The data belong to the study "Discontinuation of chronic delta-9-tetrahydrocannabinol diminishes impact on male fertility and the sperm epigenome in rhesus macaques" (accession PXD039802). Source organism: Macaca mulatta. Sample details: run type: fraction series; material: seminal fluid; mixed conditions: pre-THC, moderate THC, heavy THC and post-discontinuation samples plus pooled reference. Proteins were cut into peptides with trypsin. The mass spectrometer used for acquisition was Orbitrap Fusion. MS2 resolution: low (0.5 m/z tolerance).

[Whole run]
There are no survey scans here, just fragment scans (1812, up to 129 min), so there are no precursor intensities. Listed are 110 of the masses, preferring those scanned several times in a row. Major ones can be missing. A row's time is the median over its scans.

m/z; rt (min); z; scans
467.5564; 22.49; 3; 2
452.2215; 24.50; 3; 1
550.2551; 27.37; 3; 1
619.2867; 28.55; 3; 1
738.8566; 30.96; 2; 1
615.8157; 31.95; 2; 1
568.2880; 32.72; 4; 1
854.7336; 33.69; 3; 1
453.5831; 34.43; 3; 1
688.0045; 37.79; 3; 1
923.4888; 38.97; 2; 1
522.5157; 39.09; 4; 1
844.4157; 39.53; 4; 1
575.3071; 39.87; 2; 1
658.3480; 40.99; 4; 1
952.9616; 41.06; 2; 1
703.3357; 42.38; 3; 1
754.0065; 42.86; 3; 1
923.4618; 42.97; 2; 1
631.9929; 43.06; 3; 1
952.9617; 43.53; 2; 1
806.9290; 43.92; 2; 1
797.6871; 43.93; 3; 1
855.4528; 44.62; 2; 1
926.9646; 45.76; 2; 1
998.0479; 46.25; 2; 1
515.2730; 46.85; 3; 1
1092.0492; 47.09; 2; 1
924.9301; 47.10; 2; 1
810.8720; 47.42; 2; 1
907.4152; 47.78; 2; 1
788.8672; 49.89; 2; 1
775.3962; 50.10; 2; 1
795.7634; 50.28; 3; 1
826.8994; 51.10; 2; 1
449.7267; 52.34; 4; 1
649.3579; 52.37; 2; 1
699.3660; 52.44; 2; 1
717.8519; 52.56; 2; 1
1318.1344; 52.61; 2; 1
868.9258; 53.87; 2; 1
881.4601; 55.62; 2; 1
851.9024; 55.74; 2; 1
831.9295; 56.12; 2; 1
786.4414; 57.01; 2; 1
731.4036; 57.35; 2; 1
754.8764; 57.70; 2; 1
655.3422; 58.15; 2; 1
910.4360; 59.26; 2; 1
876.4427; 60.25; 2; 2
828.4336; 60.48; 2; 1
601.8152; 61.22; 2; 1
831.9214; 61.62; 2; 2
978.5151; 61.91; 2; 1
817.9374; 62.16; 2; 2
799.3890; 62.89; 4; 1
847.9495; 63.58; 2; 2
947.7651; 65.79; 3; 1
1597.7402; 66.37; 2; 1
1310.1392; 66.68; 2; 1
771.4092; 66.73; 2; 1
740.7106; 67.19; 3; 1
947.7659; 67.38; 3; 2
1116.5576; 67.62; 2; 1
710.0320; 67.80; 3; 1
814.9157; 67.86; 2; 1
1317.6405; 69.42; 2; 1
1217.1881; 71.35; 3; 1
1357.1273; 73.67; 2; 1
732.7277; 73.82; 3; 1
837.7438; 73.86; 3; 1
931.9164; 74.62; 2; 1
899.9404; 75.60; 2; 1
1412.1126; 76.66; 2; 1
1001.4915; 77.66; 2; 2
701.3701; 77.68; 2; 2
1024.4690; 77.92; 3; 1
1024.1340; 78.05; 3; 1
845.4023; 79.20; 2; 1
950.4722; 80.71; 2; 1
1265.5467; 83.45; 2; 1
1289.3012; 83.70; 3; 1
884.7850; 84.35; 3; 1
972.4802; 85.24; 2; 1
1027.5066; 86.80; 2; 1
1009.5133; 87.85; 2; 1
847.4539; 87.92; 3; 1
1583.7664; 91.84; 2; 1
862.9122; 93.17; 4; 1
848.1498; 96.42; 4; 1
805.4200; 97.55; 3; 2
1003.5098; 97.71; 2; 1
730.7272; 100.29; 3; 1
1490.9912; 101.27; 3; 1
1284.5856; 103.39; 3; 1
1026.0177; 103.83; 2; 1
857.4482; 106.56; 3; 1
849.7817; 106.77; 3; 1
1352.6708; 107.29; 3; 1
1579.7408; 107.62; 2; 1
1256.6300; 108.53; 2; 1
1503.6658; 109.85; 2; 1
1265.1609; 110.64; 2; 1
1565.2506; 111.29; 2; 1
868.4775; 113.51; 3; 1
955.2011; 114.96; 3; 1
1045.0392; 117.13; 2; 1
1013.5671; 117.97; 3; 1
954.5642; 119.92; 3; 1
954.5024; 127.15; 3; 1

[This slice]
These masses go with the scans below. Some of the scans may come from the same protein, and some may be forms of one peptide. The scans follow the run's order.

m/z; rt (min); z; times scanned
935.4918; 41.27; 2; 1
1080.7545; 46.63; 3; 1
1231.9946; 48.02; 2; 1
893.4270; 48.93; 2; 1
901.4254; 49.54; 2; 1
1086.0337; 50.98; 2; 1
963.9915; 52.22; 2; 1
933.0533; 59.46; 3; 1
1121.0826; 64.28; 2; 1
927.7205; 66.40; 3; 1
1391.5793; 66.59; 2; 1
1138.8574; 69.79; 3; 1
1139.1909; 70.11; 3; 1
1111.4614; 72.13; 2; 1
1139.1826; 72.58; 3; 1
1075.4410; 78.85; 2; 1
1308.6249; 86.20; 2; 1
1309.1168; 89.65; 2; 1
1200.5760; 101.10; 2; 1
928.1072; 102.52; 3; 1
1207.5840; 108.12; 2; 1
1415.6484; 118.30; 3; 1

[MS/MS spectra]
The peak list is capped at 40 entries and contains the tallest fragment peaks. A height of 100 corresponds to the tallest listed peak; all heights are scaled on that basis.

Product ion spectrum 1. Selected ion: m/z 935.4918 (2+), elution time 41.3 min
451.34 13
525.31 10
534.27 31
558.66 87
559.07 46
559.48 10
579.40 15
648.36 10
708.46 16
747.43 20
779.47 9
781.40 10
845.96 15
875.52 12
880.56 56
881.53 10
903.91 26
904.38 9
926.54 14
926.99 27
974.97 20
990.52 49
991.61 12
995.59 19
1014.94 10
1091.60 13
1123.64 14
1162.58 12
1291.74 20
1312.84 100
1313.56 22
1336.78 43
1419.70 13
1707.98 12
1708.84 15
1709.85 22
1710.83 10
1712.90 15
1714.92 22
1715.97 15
Peptide matches:
1. [+304.2071]-NDNVQDTAEQK[+304.2071] - 0.99
Labelled peaks: 451.34 -> y1, 534.27 -> b2, 579.40 -> y2, 648.36 -> b3, 708.46 -> y3, 747.43 -> b4, 779.47 -> y4, 875.52 -> b5, 880.56 -> y5, 881.53 -> y5 isotope, 926.54 -> precursor-H2O^2+, 990.52 -> b6, 991.61 -> b6 isotope, 995.59 -> y6, 1091.60 -> b7, 1123.64 -> y7, 1162.58 -> b8, 1291.74 -> b9, 1336.78 -> y9, 1419.70 -> b10

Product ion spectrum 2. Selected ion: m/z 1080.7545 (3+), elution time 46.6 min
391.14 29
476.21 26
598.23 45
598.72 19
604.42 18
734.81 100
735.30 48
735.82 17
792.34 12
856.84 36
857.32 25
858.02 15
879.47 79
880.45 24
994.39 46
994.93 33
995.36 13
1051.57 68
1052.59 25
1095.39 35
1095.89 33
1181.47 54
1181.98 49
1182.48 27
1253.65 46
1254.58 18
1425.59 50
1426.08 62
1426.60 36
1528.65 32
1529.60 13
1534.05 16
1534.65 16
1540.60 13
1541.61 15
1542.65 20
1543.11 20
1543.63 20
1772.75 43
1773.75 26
Peptide matches:
1. [+304.2071]-SLVC[+57.0215]N[+0.9840]GDSDC[+57.0215]DEDSADEDRC[+57.0215]EDSER - 0.90
Labelled peaks: 391.14 -> y3, 476.21 -> y7^2+, 598.23 -> y9^2+, 604.42 -> b3, 734.81 -> y12^2+, 792.34 -> y13^2+, 856.84 -> y14^2+, 879.47 -> b5, 880.45 -> b5 isotope, 994.39 -> y16^2+, 1051.57 -> b7, 1052.59 -> b7 isotope, 1095.39 -> y18^2+, 1181.47 -> y20^2+, 1253.65 -> b9, 1254.58 -> b9 isotope, 1528.65 -> b11, 1529.60 -> b11 isotope, 1534.05 -> b24^2+, 1772.75 -> b13, 1773.75 -> b13 isotope

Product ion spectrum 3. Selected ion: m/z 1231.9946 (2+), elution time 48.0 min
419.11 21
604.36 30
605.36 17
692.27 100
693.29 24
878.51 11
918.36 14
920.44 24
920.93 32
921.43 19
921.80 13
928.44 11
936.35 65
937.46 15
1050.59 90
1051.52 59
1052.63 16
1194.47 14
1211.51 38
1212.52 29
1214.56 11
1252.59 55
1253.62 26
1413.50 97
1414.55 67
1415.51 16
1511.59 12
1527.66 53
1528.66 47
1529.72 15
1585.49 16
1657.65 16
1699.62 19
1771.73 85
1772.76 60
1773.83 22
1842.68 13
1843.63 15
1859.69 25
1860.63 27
Peptide matches:
1. [+304.2071]-SLVC[+57.0215]NGDSDC[+57.0215]DEDSADEDR - 0.99
Labelled peaks: 419.11 -> y3, 604.36 -> b3, 692.27 -> y6, 693.29 -> y6 isotope, 878.51 -> b5, 918.36 -> y8-H2O or b6-NH3, 936.35 -> y8, 937.46 -> y8 isotope, 1050.59 -> b7, 1194.47 -> y10-NH3, 1211.51 -> y10, 1212.52 -> y10 isotope, 1252.59 -> b9, 1253.62 -> b9 isotope, 1413.50 -> y12, 1414.55 -> y12 isotope, 1511.59 -> y13-NH3, 1527.66 -> b11, 1585.49 -> y14, 1699.62 -> y15, 1771.73 -> b13, 1772.76 -> b13 isotope, 1842.68 -> y16-NH3, 1843.63 -> y16-NH3 isotope, 1859.69 -> y16, 1860.63 -> y16 isotope

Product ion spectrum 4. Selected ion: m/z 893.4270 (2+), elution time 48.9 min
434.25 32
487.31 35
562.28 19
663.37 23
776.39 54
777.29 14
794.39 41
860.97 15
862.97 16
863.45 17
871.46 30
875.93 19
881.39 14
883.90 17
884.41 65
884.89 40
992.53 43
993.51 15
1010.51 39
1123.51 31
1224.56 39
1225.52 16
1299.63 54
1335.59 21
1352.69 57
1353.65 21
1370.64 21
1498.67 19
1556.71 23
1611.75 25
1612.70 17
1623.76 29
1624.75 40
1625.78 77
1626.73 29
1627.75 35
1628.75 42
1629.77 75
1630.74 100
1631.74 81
Peptide matches:
1. [+304.2071]-EQTMSEC[+57.0215]EAGALR - 0.99
Labelled peaks: 434.25 -> b1, 487.31 -> y5, 562.28 -> b2 or y10^2+, 663.37 -> b3, 776.39 -> y7, 777.29 -> y7 isotope, 794.39 -> b4, 863.45 -> b5-H2O, 881.39 -> b5, 884.41 -> precursor-H2O^2+, 992.53 -> y9, 1010.51 -> b6, 1123.51 -> y10, 1224.56 -> y11, 1225.52 -> y11 isotope, 1299.63 -> b8, 1335.59 -> y12-NH3, 1352.69 -> y12, 1353.65 -> y12 isotope, 1370.64 -> b9, 1498.67 -> b11, 1611.75 -> b12, 1612.70 -> b12 isotope

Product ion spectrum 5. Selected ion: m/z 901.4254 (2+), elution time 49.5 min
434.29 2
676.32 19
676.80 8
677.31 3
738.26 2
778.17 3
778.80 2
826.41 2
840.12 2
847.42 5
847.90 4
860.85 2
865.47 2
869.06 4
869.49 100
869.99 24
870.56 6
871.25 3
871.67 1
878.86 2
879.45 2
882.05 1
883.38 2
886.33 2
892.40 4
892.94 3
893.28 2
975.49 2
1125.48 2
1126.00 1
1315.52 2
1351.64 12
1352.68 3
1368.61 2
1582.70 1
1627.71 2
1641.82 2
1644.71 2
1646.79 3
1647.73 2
Against scan 4, the neutral mass is about 16.00 Da heavier. Shared peaks include scan 4's b1. Shifted by that mass: scan 4's b8 to 1315.52, b12 to 1627.71.
Peptide matches:
1. [+304.2071]-EQTM[+15.9949]SEC[+57.0215]EAGALR - 0.90
Labelled peaks: 434.29 -> b1, 869.49 -> a5, 879.45 -> b5-H2O, 892.40 -> precursor-H2O^2+, 975.49 -> y9-NH3, 1315.52 -> b8, 1351.64 -> y12-NH3, 1352.68 -> y12-NH3 isotope, 1627.71 -> b12

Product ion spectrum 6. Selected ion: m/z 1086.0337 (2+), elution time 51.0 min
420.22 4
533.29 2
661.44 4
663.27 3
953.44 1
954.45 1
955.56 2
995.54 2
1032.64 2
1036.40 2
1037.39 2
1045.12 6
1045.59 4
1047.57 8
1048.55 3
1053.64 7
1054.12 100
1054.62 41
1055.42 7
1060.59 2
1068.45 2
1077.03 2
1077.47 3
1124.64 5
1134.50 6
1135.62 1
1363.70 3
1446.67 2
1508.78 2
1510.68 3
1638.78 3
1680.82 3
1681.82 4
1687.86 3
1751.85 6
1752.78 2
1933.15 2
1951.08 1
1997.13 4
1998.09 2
Peptide matches:
1. [+304.2071]-DIQM[+15.9949]TQSPSSLSASAGDR - 0.90
Labelled peaks: 420.22 -> b1, 533.29 -> b2, 661.44 -> b3, 663.27 -> y7, 1047.57 -> y11, 1048.55 -> y11 isotope, 1124.64 -> b7, 1134.50 -> y12, 1135.62 -> y12 isotope, 1363.70 -> y14, 1508.78 -> b11, 1510.68 -> y15, 1638.78 -> y16, 1751.85 -> y17, 1752.78 -> y17 isotope, 1997.13 -> b17, 1998.09 -> b17 isotope

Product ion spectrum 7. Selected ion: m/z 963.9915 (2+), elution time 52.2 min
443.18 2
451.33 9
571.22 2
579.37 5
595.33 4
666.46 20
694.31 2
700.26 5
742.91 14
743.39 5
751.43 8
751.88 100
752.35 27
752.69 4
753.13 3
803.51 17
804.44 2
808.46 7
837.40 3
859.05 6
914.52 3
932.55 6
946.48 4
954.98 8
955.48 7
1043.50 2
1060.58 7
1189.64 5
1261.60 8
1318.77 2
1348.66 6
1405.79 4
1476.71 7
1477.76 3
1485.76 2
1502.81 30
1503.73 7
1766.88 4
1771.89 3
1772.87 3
Peptide matches: unidentified

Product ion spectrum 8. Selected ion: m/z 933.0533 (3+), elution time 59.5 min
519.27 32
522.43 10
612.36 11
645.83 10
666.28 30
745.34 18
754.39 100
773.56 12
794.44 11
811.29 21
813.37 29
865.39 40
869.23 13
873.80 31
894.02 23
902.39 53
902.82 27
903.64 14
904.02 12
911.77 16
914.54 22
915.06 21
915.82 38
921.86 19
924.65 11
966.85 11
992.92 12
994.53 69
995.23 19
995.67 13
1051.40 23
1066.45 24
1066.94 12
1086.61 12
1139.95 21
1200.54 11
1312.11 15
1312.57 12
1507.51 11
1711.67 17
Peptide matches:
1. [+304.2071]-AGSNC[+57.0215]AEGPC[+57.0215]C[+57.0215]ENC[+57.0215]LFM[+15.9949]SQER - 0.99
Labelled peaks: 519.27 -> y4, 645.83 -> b10-H2O^2+, 666.28 -> y5, 745.34 -> y11^2+, 794.44 -> b5, 813.37 -> y6, 865.39 -> b6, 873.80 -> y13^2+, 902.39 -> y14^2+, 966.85 -> y15^2+, 992.92 -> b15^2+, 994.53 -> b7, 1051.40 -> b8, 1066.45 -> b16^2+, 1086.61 -> y8, 1200.54 -> y9, 1312.11 -> b20^2+, 1711.67 -> b13

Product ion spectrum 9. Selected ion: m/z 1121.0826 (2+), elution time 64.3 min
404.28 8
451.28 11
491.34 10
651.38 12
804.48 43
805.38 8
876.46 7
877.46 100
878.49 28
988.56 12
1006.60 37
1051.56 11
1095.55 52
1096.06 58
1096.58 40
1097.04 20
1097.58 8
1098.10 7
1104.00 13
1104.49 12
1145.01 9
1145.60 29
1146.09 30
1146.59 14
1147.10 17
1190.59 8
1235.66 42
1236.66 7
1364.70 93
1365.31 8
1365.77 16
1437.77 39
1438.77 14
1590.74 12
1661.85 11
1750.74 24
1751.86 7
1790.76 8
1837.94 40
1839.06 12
Peptide matches:
1. [+304.2071]-VSPTDC[+57.0215]SAIEPEAEK[+304.2071] - 0.99
Labelled peaks: 404.28 -> b1, 451.28 -> y1, 491.34 -> b2, 651.38 -> y3, 804.48 -> b5, 805.38 -> b5 isotope, 877.46 -> y5, 878.49 -> y5 isotope, 988.56 -> y6-H2O, 1006.60 -> y6, 1051.56 -> b7, 1104.49 -> b8-H2O, 1190.59 -> y8, 1235.66 -> b9, 1236.66 -> b9 isotope, 1364.70 -> b10, 1437.77 -> y10, 1438.77 -> y10 isotope, 1590.74 -> b12, 1661.85 -> b13, 1750.74 -> y13, 1751.86 -> y13 isotope, 1790.76 -> b14, 1837.94 -> y14, 1839.06 -> y14 isotope

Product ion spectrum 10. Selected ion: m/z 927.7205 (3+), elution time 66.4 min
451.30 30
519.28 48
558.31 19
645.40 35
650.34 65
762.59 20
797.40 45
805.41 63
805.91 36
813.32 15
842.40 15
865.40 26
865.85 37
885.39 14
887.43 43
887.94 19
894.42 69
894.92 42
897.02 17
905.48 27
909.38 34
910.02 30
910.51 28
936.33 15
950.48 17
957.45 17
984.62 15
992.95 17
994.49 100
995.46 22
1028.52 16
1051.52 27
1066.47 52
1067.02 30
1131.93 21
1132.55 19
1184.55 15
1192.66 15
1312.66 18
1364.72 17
Against scan 8, this peptide measures about 16.00 Da lighter. The peaks in common include scan 8's b6, b8, b15^2+, b16^2+ and y4. Moved by the same mass, divided by the ion's charge: scan 8's y5 to 650.34, y6 to 797.40, y9 to 1184.55, y13^2+ to 865.85, y14^2+ to 894.42.
Peptide matches:
1. [+304.2071]-AGSNC[+57.0215]AEGPC[+57.0215]C[+57.0215]ENC[+57.0215]LFMSQER - 0.90
Labelled peaks: 519.28 -> y4, 650.34 -> y5, 797.40 -> y6, 865.40 -> b6, 865.85 -> y13^2+, 885.39 -> y14-H2O^2+, 894.42 -> y14^2+, 910.51 -> y7, 936.33 -> b14^2+, 992.95 -> b15^2+, 994.49 -> b7 or y16^2+, 1051.52 -> b8, 1066.47 -> b16^2+, 1184.55 -> y9

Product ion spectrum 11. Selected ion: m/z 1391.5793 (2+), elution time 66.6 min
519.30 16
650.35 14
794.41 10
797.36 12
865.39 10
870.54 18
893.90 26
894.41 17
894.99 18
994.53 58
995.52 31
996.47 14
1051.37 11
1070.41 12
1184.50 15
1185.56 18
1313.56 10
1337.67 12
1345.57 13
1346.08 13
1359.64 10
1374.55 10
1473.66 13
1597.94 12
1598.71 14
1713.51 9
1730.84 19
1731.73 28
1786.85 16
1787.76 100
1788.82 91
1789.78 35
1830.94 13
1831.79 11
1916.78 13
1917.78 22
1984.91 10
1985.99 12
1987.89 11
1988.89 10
Peptide matches:
1. [+304.2071]-AGSNC[+57.0215]AEGPC[+57.0215]C[+57.0215]ENC[+57.0215]LFMSQER as its M+1 isotope - 0.99
Labelled peaks: 519.30 -> y4, 650.35 -> y5, 794.41 -> b5, 797.36 -> y6, 865.39 -> b6, 894.41 -> y14^2+, 994.53 -> b7, 995.52 -> b7 isotope, 1070.41 -> y8, 1184.50 -> y9, 1313.56 -> y10, 1473.66 -> y11, 1730.84 -> y13, 1787.76 -> y14, 1788.82 -> y14 isotope, 1916.78 -> y15, 1984.91 -> b15, 1985.99 -> b15 isotope, 1987.89 -> y16, 1988.89 -> y16 isotope

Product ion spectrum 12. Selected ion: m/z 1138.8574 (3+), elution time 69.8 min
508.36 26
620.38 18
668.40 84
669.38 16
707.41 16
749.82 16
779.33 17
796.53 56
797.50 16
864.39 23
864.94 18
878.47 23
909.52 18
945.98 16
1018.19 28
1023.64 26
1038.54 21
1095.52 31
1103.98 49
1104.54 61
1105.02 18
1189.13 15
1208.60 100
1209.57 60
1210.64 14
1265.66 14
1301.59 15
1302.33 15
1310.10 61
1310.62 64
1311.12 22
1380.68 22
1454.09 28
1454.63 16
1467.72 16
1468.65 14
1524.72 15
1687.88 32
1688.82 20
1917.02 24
Peptide matches:
1. [+304.2071]-TDVSGNC[+57.0215]GIGDSGYTQC[+57.0215]EADNLQC[+57.0215]GK[+304.2071] - 0.99
Labelled peaks: 508.36 -> y2, 620.38 -> b3, 668.40 -> y3, 669.38 -> y3 isotope, 707.41 -> b4, 749.82 -> y10^2+, 779.33 -> y4-NH3, 796.53 -> y4, 797.50 -> y4 isotope, 864.39 -> y12^2+, 878.47 -> b6, 909.52 -> y5, 945.98 -> y13^2+, 1018.19 -> y15^2+, 1023.64 -> y6, 1038.54 -> b7, 1095.52 -> b8, 1189.13 -> y19^2+, 1208.60 -> b9, 1265.66 -> b10, 1310.10 -> b22^2+, 1380.68 -> b11, 1454.09 -> b24^2+, 1467.72 -> b12, 1468.65 -> b12 isotope, 1524.72 -> b13, 1687.88 -> b14, 1688.82 -> b14 isotope, 1917.02 -> b16

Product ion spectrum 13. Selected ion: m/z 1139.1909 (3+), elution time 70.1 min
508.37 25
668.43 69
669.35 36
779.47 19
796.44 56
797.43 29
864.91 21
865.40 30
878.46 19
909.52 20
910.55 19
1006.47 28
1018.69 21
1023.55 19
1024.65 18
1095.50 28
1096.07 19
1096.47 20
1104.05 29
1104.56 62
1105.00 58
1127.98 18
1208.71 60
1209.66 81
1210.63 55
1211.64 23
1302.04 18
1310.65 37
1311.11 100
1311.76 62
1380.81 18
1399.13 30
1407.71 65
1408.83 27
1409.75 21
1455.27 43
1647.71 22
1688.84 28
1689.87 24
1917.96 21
Compared with scan 12, the neutral mass is about 1.00 Da heavier. The peaks in common include that scan's b8, b9, b11, y2, y3, y4, y5 and y6.
Peptide matches:
1. [+304.2071]-TDVSGNC[+57.0215]GIGDSGYTQ[+0.9840]C[+57.0215]EADNLQC[+57.0215]GK[+304.2071] - 0.60
2. [+304.2071]-TDVSGNC[+57.0215]GIGDSGYTQC[+57.0215]EADNLQC[+57.0215]GK[+304.2071] as its M+1 isotope - 0.15
Labelled peaks (first sequence): 508.37 -> y2, 668.43 -> y3, 669.35 -> y3 isotope, 779.47 -> y4-NH3, 796.44 -> y4, 797.43 -> y4 isotope, 864.91 -> y12^2+, 878.46 -> b6, 909.52 -> y5, 1006.47 -> y6-NH3, 1018.69 -> y15^2+, 1023.55 -> y6, 1095.50 -> b8, 1104.05 -> b18^2+, 1104.56 -> y17^2+, 1208.71 -> b9, 1209.66 -> y8, 1210.63 -> y8 isotope, 1302.04 -> b22-H2O^2+ or b22-NH3^2+, 1310.65 -> b22^2+, 1380.81 -> b11, 1917.96 -> b16

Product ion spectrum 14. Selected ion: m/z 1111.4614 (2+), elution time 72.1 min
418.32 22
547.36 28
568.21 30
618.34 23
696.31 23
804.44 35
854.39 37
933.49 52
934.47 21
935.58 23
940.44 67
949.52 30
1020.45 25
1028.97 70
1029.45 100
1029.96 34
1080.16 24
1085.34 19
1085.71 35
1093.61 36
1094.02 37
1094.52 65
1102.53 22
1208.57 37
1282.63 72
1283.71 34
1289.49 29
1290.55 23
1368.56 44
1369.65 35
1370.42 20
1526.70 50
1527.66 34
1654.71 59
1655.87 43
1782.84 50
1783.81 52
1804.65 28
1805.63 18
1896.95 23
Peptide matches:
1. [+304.2071]-LEAGEEC[+57.0215]DC[+57.0215]GTQQNC[+57.0215]F - 0.99
Labelled peaks: 418.32 -> b1, 547.36 -> b2, 568.21 -> y4, 618.34 -> b3, 696.31 -> y5, 804.44 -> b5, 854.39 -> y7, 933.49 -> b6, 934.47 -> b6 isotope, 1093.61 -> b7, 1102.53 -> precursor-H2O^2+, 1208.57 -> b8, 1289.49 -> y10, 1290.55 -> y10 isotope, 1368.56 -> b9, 1369.65 -> b9 isotope, 1526.70 -> b11, 1527.66 -> b11 isotope, 1654.71 -> b12, 1655.87 -> b12 isotope, 1782.84 -> b13, 1783.81 -> b13 isotope, 1804.65 -> y15, 1805.63 -> y15 isotope, 1896.95 -> b14

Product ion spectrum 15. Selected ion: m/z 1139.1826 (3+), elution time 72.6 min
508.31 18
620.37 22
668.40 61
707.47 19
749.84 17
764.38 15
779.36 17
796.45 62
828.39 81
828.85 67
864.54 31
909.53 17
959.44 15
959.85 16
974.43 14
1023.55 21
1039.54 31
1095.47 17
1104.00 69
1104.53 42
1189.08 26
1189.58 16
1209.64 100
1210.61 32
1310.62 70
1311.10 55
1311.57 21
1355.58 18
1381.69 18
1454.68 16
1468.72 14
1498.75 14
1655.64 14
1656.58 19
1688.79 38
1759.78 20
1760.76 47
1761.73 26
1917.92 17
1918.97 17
Peptide matches:
1. [+304.2071]-TDVSGNC[+57.0215]GIGDSGYTQ[+0.9840]C[+57.0215]EADNLQC[+57.0215]GK[+304.2071] - 0.30
2. [+304.2071]-TDVSGN[+0.9840]C[+57.0215]GIGDSGYTQC[+57.0215]EADNLQC[+57.0215]GK[+304.2071] - 0.15
The doubt is over which residue is modified.
Labelled peaks (first sequence): 508.31 -> y2, 620.37 -> b3, 668.40 -> y3, 707.47 -> b4, 749.84 -> y10^2+, 764.38 -> b5, 779.36 -> y4-NH3, 796.45 -> y4, 909.53 -> y5, 959.85 -> b16^2+, 1023.55 -> y6, 1039.54 -> b17^2+, 1104.00 -> b18^2+, 1104.53 -> y17^2+, 1189.58 -> y19^2+, 1209.64 -> y8, 1210.61 -> y8 isotope, 1310.62 -> b22^2+, 1454.68 -> b24^2+, 1498.75 -> y10, 1917.92 -> b16, 1918.97 -> b16 isotope

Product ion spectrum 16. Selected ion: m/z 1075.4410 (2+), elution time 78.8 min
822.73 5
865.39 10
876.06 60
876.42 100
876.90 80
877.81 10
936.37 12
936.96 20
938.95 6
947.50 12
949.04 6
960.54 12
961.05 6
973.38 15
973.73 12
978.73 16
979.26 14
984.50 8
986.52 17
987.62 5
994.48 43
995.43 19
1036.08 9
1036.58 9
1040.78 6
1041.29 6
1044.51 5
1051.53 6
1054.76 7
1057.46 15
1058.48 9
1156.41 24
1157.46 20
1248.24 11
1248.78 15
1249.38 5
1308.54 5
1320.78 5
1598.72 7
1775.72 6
Compared with scan 8, this peptide measures about 647.27 Da lighter. Shared peaks include scan 8's b6, b7 and b8.
Peptide matches:
1. [+304.2071]-AGSNC[+57.0215]AEGPC[+57.0215]C[+57.0215]ENC[+57.0215]LF - 0.90
Labelled peaks: 865.39 -> b6, 994.48 -> b7, 995.43 -> b7 isotope, 1051.53 -> b8, 1156.41 -> y9, 1157.46 -> y9 isotope, 1308.54 -> b10

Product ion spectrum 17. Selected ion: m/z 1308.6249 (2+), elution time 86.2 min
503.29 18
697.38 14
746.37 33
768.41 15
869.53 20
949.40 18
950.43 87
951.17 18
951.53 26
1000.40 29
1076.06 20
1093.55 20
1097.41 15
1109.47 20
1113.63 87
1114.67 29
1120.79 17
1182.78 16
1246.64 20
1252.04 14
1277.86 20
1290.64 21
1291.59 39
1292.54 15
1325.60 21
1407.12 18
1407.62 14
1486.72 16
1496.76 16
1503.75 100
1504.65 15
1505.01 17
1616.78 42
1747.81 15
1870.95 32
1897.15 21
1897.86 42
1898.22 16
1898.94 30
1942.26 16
Peptide matches:
1. [+304.2071]-NDYATMLPDSTEIDQDTINR - 0.90
Labelled peaks: 503.29 -> y4, 697.38 -> b3, 746.37 -> y6, 768.41 -> b4, 869.53 -> b5, 1000.40 -> b6, 1113.63 -> b7, 1114.67 -> b7 isotope, 1182.78 -> a8, 1291.59 -> y11, 1292.54 -> y11 isotope, 1325.60 -> b9, 1486.72 -> y13-NH3, 1496.76 -> b11-NH3, 1503.75 -> y13, 1504.65 -> y13 isotope, 1616.78 -> y14, 1747.81 -> y15, 1870.95 -> b14

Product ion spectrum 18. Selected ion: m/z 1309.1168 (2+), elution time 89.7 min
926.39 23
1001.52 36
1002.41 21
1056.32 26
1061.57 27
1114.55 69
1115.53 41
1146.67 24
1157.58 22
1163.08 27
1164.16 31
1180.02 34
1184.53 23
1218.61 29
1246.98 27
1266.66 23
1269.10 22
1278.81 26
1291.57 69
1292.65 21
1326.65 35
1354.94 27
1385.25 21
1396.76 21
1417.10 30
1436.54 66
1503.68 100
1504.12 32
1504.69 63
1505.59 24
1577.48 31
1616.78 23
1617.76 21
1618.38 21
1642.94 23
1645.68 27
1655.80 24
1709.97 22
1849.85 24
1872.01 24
Against scan 17, this peptide measures about 0.98 Da heavier. The peaks in common include scan 17's y11, y13 and y14.
Peptide matches:
1. [+304.2071]-N[+0.9840]DYATMLPDSTEIDQDTINR - 0.50
Labelled peaks: 1001.52 -> b6, 1002.41 -> b6 isotope, 1114.55 -> b7, 1115.53 -> b7 isotope, 1291.57 -> y11, 1292.65 -> y11 isotope, 1326.65 -> b9, 1503.68 -> y13, 1616.78 -> y14, 1617.76 -> y14 isotope, 1872.01 -> b14

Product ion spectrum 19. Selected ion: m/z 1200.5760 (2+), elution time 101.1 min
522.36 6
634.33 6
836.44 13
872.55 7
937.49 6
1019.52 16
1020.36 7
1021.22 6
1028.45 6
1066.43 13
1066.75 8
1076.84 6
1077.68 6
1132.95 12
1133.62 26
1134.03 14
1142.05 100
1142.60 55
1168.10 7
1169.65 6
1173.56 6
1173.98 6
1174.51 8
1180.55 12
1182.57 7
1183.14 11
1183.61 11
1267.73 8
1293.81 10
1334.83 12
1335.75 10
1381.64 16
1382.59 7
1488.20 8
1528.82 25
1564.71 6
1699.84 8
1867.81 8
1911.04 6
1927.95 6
Peptide matches:
1. [+304.2071]-DITSDTENSNFGNEVQNLV - 0.99
Labelled peaks: 634.33 -> b3, 836.44 -> b5, 872.55 -> y8, 937.49 -> b6, 1019.52 -> y9, 1020.36 -> y9 isotope, 1066.43 -> b7, 1133.62 -> y10, 1180.55 -> b8, 1267.73 -> b9, 1334.83 -> y12, 1335.75 -> y12 isotope, 1381.64 -> b10, 1382.59 -> b10 isotope, 1528.82 -> b11, 1564.71 -> y14, 1699.84 -> b13, 1867.81 -> y17, 1911.04 -> b15-NH3, 1927.95 -> b15

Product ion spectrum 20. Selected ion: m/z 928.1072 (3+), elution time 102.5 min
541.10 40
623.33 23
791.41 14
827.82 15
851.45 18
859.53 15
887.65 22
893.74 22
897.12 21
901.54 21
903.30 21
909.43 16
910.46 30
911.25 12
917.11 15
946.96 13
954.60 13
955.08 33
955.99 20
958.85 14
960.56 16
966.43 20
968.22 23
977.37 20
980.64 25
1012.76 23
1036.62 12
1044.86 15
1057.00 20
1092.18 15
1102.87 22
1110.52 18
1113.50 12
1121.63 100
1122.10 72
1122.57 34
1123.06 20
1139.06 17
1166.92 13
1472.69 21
Peptide matches:
1. [+304.2071]-EASEC[+57.0215]EEEGFSIC[+57.0215]VEVN[+0.9840]GK[+304.2071] - 0.60
Labelled peaks: 623.33 -> y3, 827.82 -> b12-H2O^2+, 851.45 -> y5, 917.11 -> b13^2+, 966.43 -> b14^2+, 1110.52 -> y7, 1166.92 -> b18^2+, 1472.69 -> b10

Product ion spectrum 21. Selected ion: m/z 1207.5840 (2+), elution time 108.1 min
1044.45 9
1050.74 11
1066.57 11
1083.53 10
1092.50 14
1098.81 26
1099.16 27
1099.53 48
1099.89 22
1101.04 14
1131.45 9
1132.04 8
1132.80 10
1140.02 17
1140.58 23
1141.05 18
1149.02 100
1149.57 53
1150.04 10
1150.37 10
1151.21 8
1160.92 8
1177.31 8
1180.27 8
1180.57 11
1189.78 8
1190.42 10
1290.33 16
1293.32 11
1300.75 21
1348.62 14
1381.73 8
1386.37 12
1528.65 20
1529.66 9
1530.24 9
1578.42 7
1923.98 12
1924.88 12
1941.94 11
Peptide matches:
1. [+304.2071]-DITSDTENSNFGNEIQNLV - 0.90
Labelled peaks: 1066.57 -> b7, 1180.57 -> b8, 1348.62 -> y12, 1381.73 -> b10, 1528.65 -> b11, 1529.66 -> b11 isotope, 1923.98 -> b15-H2O, 1941.94 -> b15

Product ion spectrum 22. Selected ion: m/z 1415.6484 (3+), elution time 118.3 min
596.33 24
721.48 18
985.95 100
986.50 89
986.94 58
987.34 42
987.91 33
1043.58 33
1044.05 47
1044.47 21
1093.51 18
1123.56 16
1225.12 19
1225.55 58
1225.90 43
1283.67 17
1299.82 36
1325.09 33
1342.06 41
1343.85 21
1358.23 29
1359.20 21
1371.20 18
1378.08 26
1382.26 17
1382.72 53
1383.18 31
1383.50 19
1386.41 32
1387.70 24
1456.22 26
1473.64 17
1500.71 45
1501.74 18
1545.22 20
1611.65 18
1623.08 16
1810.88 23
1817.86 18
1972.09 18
Peptide matches:
1. [+304.2071]-EASEC[+57.0215]EEEGFSIC[+57.0215]VEVN[+0.9840]GK[+304.2071]EQTMSEC[+57.0215]EAGALR - 0.75
Labelled peaks: 721.48 -> b4, 985.95 -> y15^2+, 1043.58 -> y16^2+, 1093.51 -> y17^2+, 1123.56 -> y10, 1343.85 -> y21^2+, 1378.08 -> y22-H2O^2+, 1382.72 -> b19^2+, 1545.22 -> y25-NH3^2+ or y25-H2O^2+

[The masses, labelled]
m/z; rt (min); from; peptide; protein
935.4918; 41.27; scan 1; [+304.2071]-NDNVQDTAEQK[+304.2071]; FAS
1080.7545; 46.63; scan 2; [+304.2071]-SLVC[+57.0215]N[+0.9840]GDSDC[+57.0215]DEDSADEDRC[+57.0215]EDSER; Complement component C7 (A0A1D5Q0A8)
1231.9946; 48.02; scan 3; [+304.2071]-SLVC[+57.0215]NGDSDC[+57.0215]DEDSADEDR; Complement component C7 (A0A1D5Q0A8)
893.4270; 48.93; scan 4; [+304.2071]-EQTMSEC[+57.0215]EAGALR; Complement component C7 (A0A1D5Q0A8)
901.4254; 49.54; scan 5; [+304.2071]-EQTM[+15.9949]SEC[+57.0215]EAGALR; Complement component C7 (A0A1D5Q0A8)
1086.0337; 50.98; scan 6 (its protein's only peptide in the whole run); [+304.2071]-DIQM[+15.9949]TQSPSSLSASAGDR; IGKV1-43 (rests on one peptide)
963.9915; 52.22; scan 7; no label; -
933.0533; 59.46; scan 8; [+304.2071]-AGSNC[+57.0215]AEGPC[+57.0215]C[+57.0215]ENC[+57.0215]LFM[+15.9949]SQER; ADAM2
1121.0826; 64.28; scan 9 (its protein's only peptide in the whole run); [+304.2071]-VSPTDC[+57.0215]SAIEPEAEK[+304.2071]; HRG (rests on one peptide)
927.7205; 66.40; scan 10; [+304.2071]-AGSNC[+57.0215]AEGPC[+57.0215]C[+57.0215]ENC[+57.0215]LFMSQER; ADAM2
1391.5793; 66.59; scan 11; [+304.2071]-AGSNC[+57.0215]AEGPC[+57.0215]C[+57.0215]ENC[+57.0215]LFMSQER as its M+1 isotope; ADAM2
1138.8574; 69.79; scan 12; [+304.2071]-TDVSGNC[+57.0215]GIGDSGYTQC[+57.0215]EADNLQC[+57.0215]GK[+304.2071]; ADAM2
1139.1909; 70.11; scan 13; [+304.2071]-TDVSGNC[+57.0215]GIGDSGYTQ[+0.9840]C[+57.0215]EADNLQC[+57.0215]GK[+304.2071] (uncertain); ADAM2, if the peptide is right
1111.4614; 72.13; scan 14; [+304.2071]-LEAGEEC[+57.0215]DC[+57.0215]GTQQNC[+57.0215]F; ADAM2
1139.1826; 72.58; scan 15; [+304.2071]-TDVSGNC[+57.0215]GIGDSGYTQ[+0.9840]C[+57.0215]EADNLQC[+57.0215]GK[+304.2071] (only a guess); ADAM2, if the peptide is right
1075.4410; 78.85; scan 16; [+304.2071]-AGSNC[+57.0215]AEGPC[+57.0215]C[+57.0215]ENC[+57.0215]LF; ADAM2
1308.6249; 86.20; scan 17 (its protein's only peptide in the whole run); [+304.2071]-NDYATMLPDSTEIDQDTINR; COL6A2 (rests on one peptide)
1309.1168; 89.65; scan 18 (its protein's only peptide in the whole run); [+304.2071]-N[+0.9840]DYATMLPDSTEIDQDTINR (uncertain); COL6A2, if the peptide is right (rests on one peptide)
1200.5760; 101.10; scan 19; [+304.2071]-DITSDTENSNFGNEVQNLV; FAS
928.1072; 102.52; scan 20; [+304.2071]-EASEC[+57.0215]EEEGFSIC[+57.0215]VEVN[+0.9840]GK[+304.2071] (uncertain); Complement component C7 (A0A1D5Q0A8), if the peptide is right
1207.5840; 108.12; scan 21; [+304.2071]-DITSDTENSNFGNEIQNLV; a variant or close relative of FAS
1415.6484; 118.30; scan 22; [+304.2071]-EASEC[+57.0215]EEEGFSIC[+57.0215]VEVN[+0.9840]GK[+304.2071]EQTMSEC[+57.0215]EAGALR (uncertain); Complement component C7 (A0A1D5Q0A8), if the peptide is right

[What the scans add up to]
- Scans 1, 19 and 21: 3 peptides of Tumor necrosis factor receptor superfamily member 6 (FAS, Q9BDP2) or of its close relatives.
- Scans 2, 3, 4 and 5: 3 peptides of Complement component C7 (C7, A0A1D5Q0A8). These scans cover residues 112-136 and 824-836 of its 855 residues. Scans 20 and 22 may belong here too.
- Scans 8, 10, 11, 12, 14 and 16: 4 peptides of Disintegrin and metalloproteinase domain-containing protein 2 (ADAM2, F7HJK0). These scans cover residues 392-407, 423-443 and 519-544 of its 735 residues. Scans 13 and 15 may belong here too.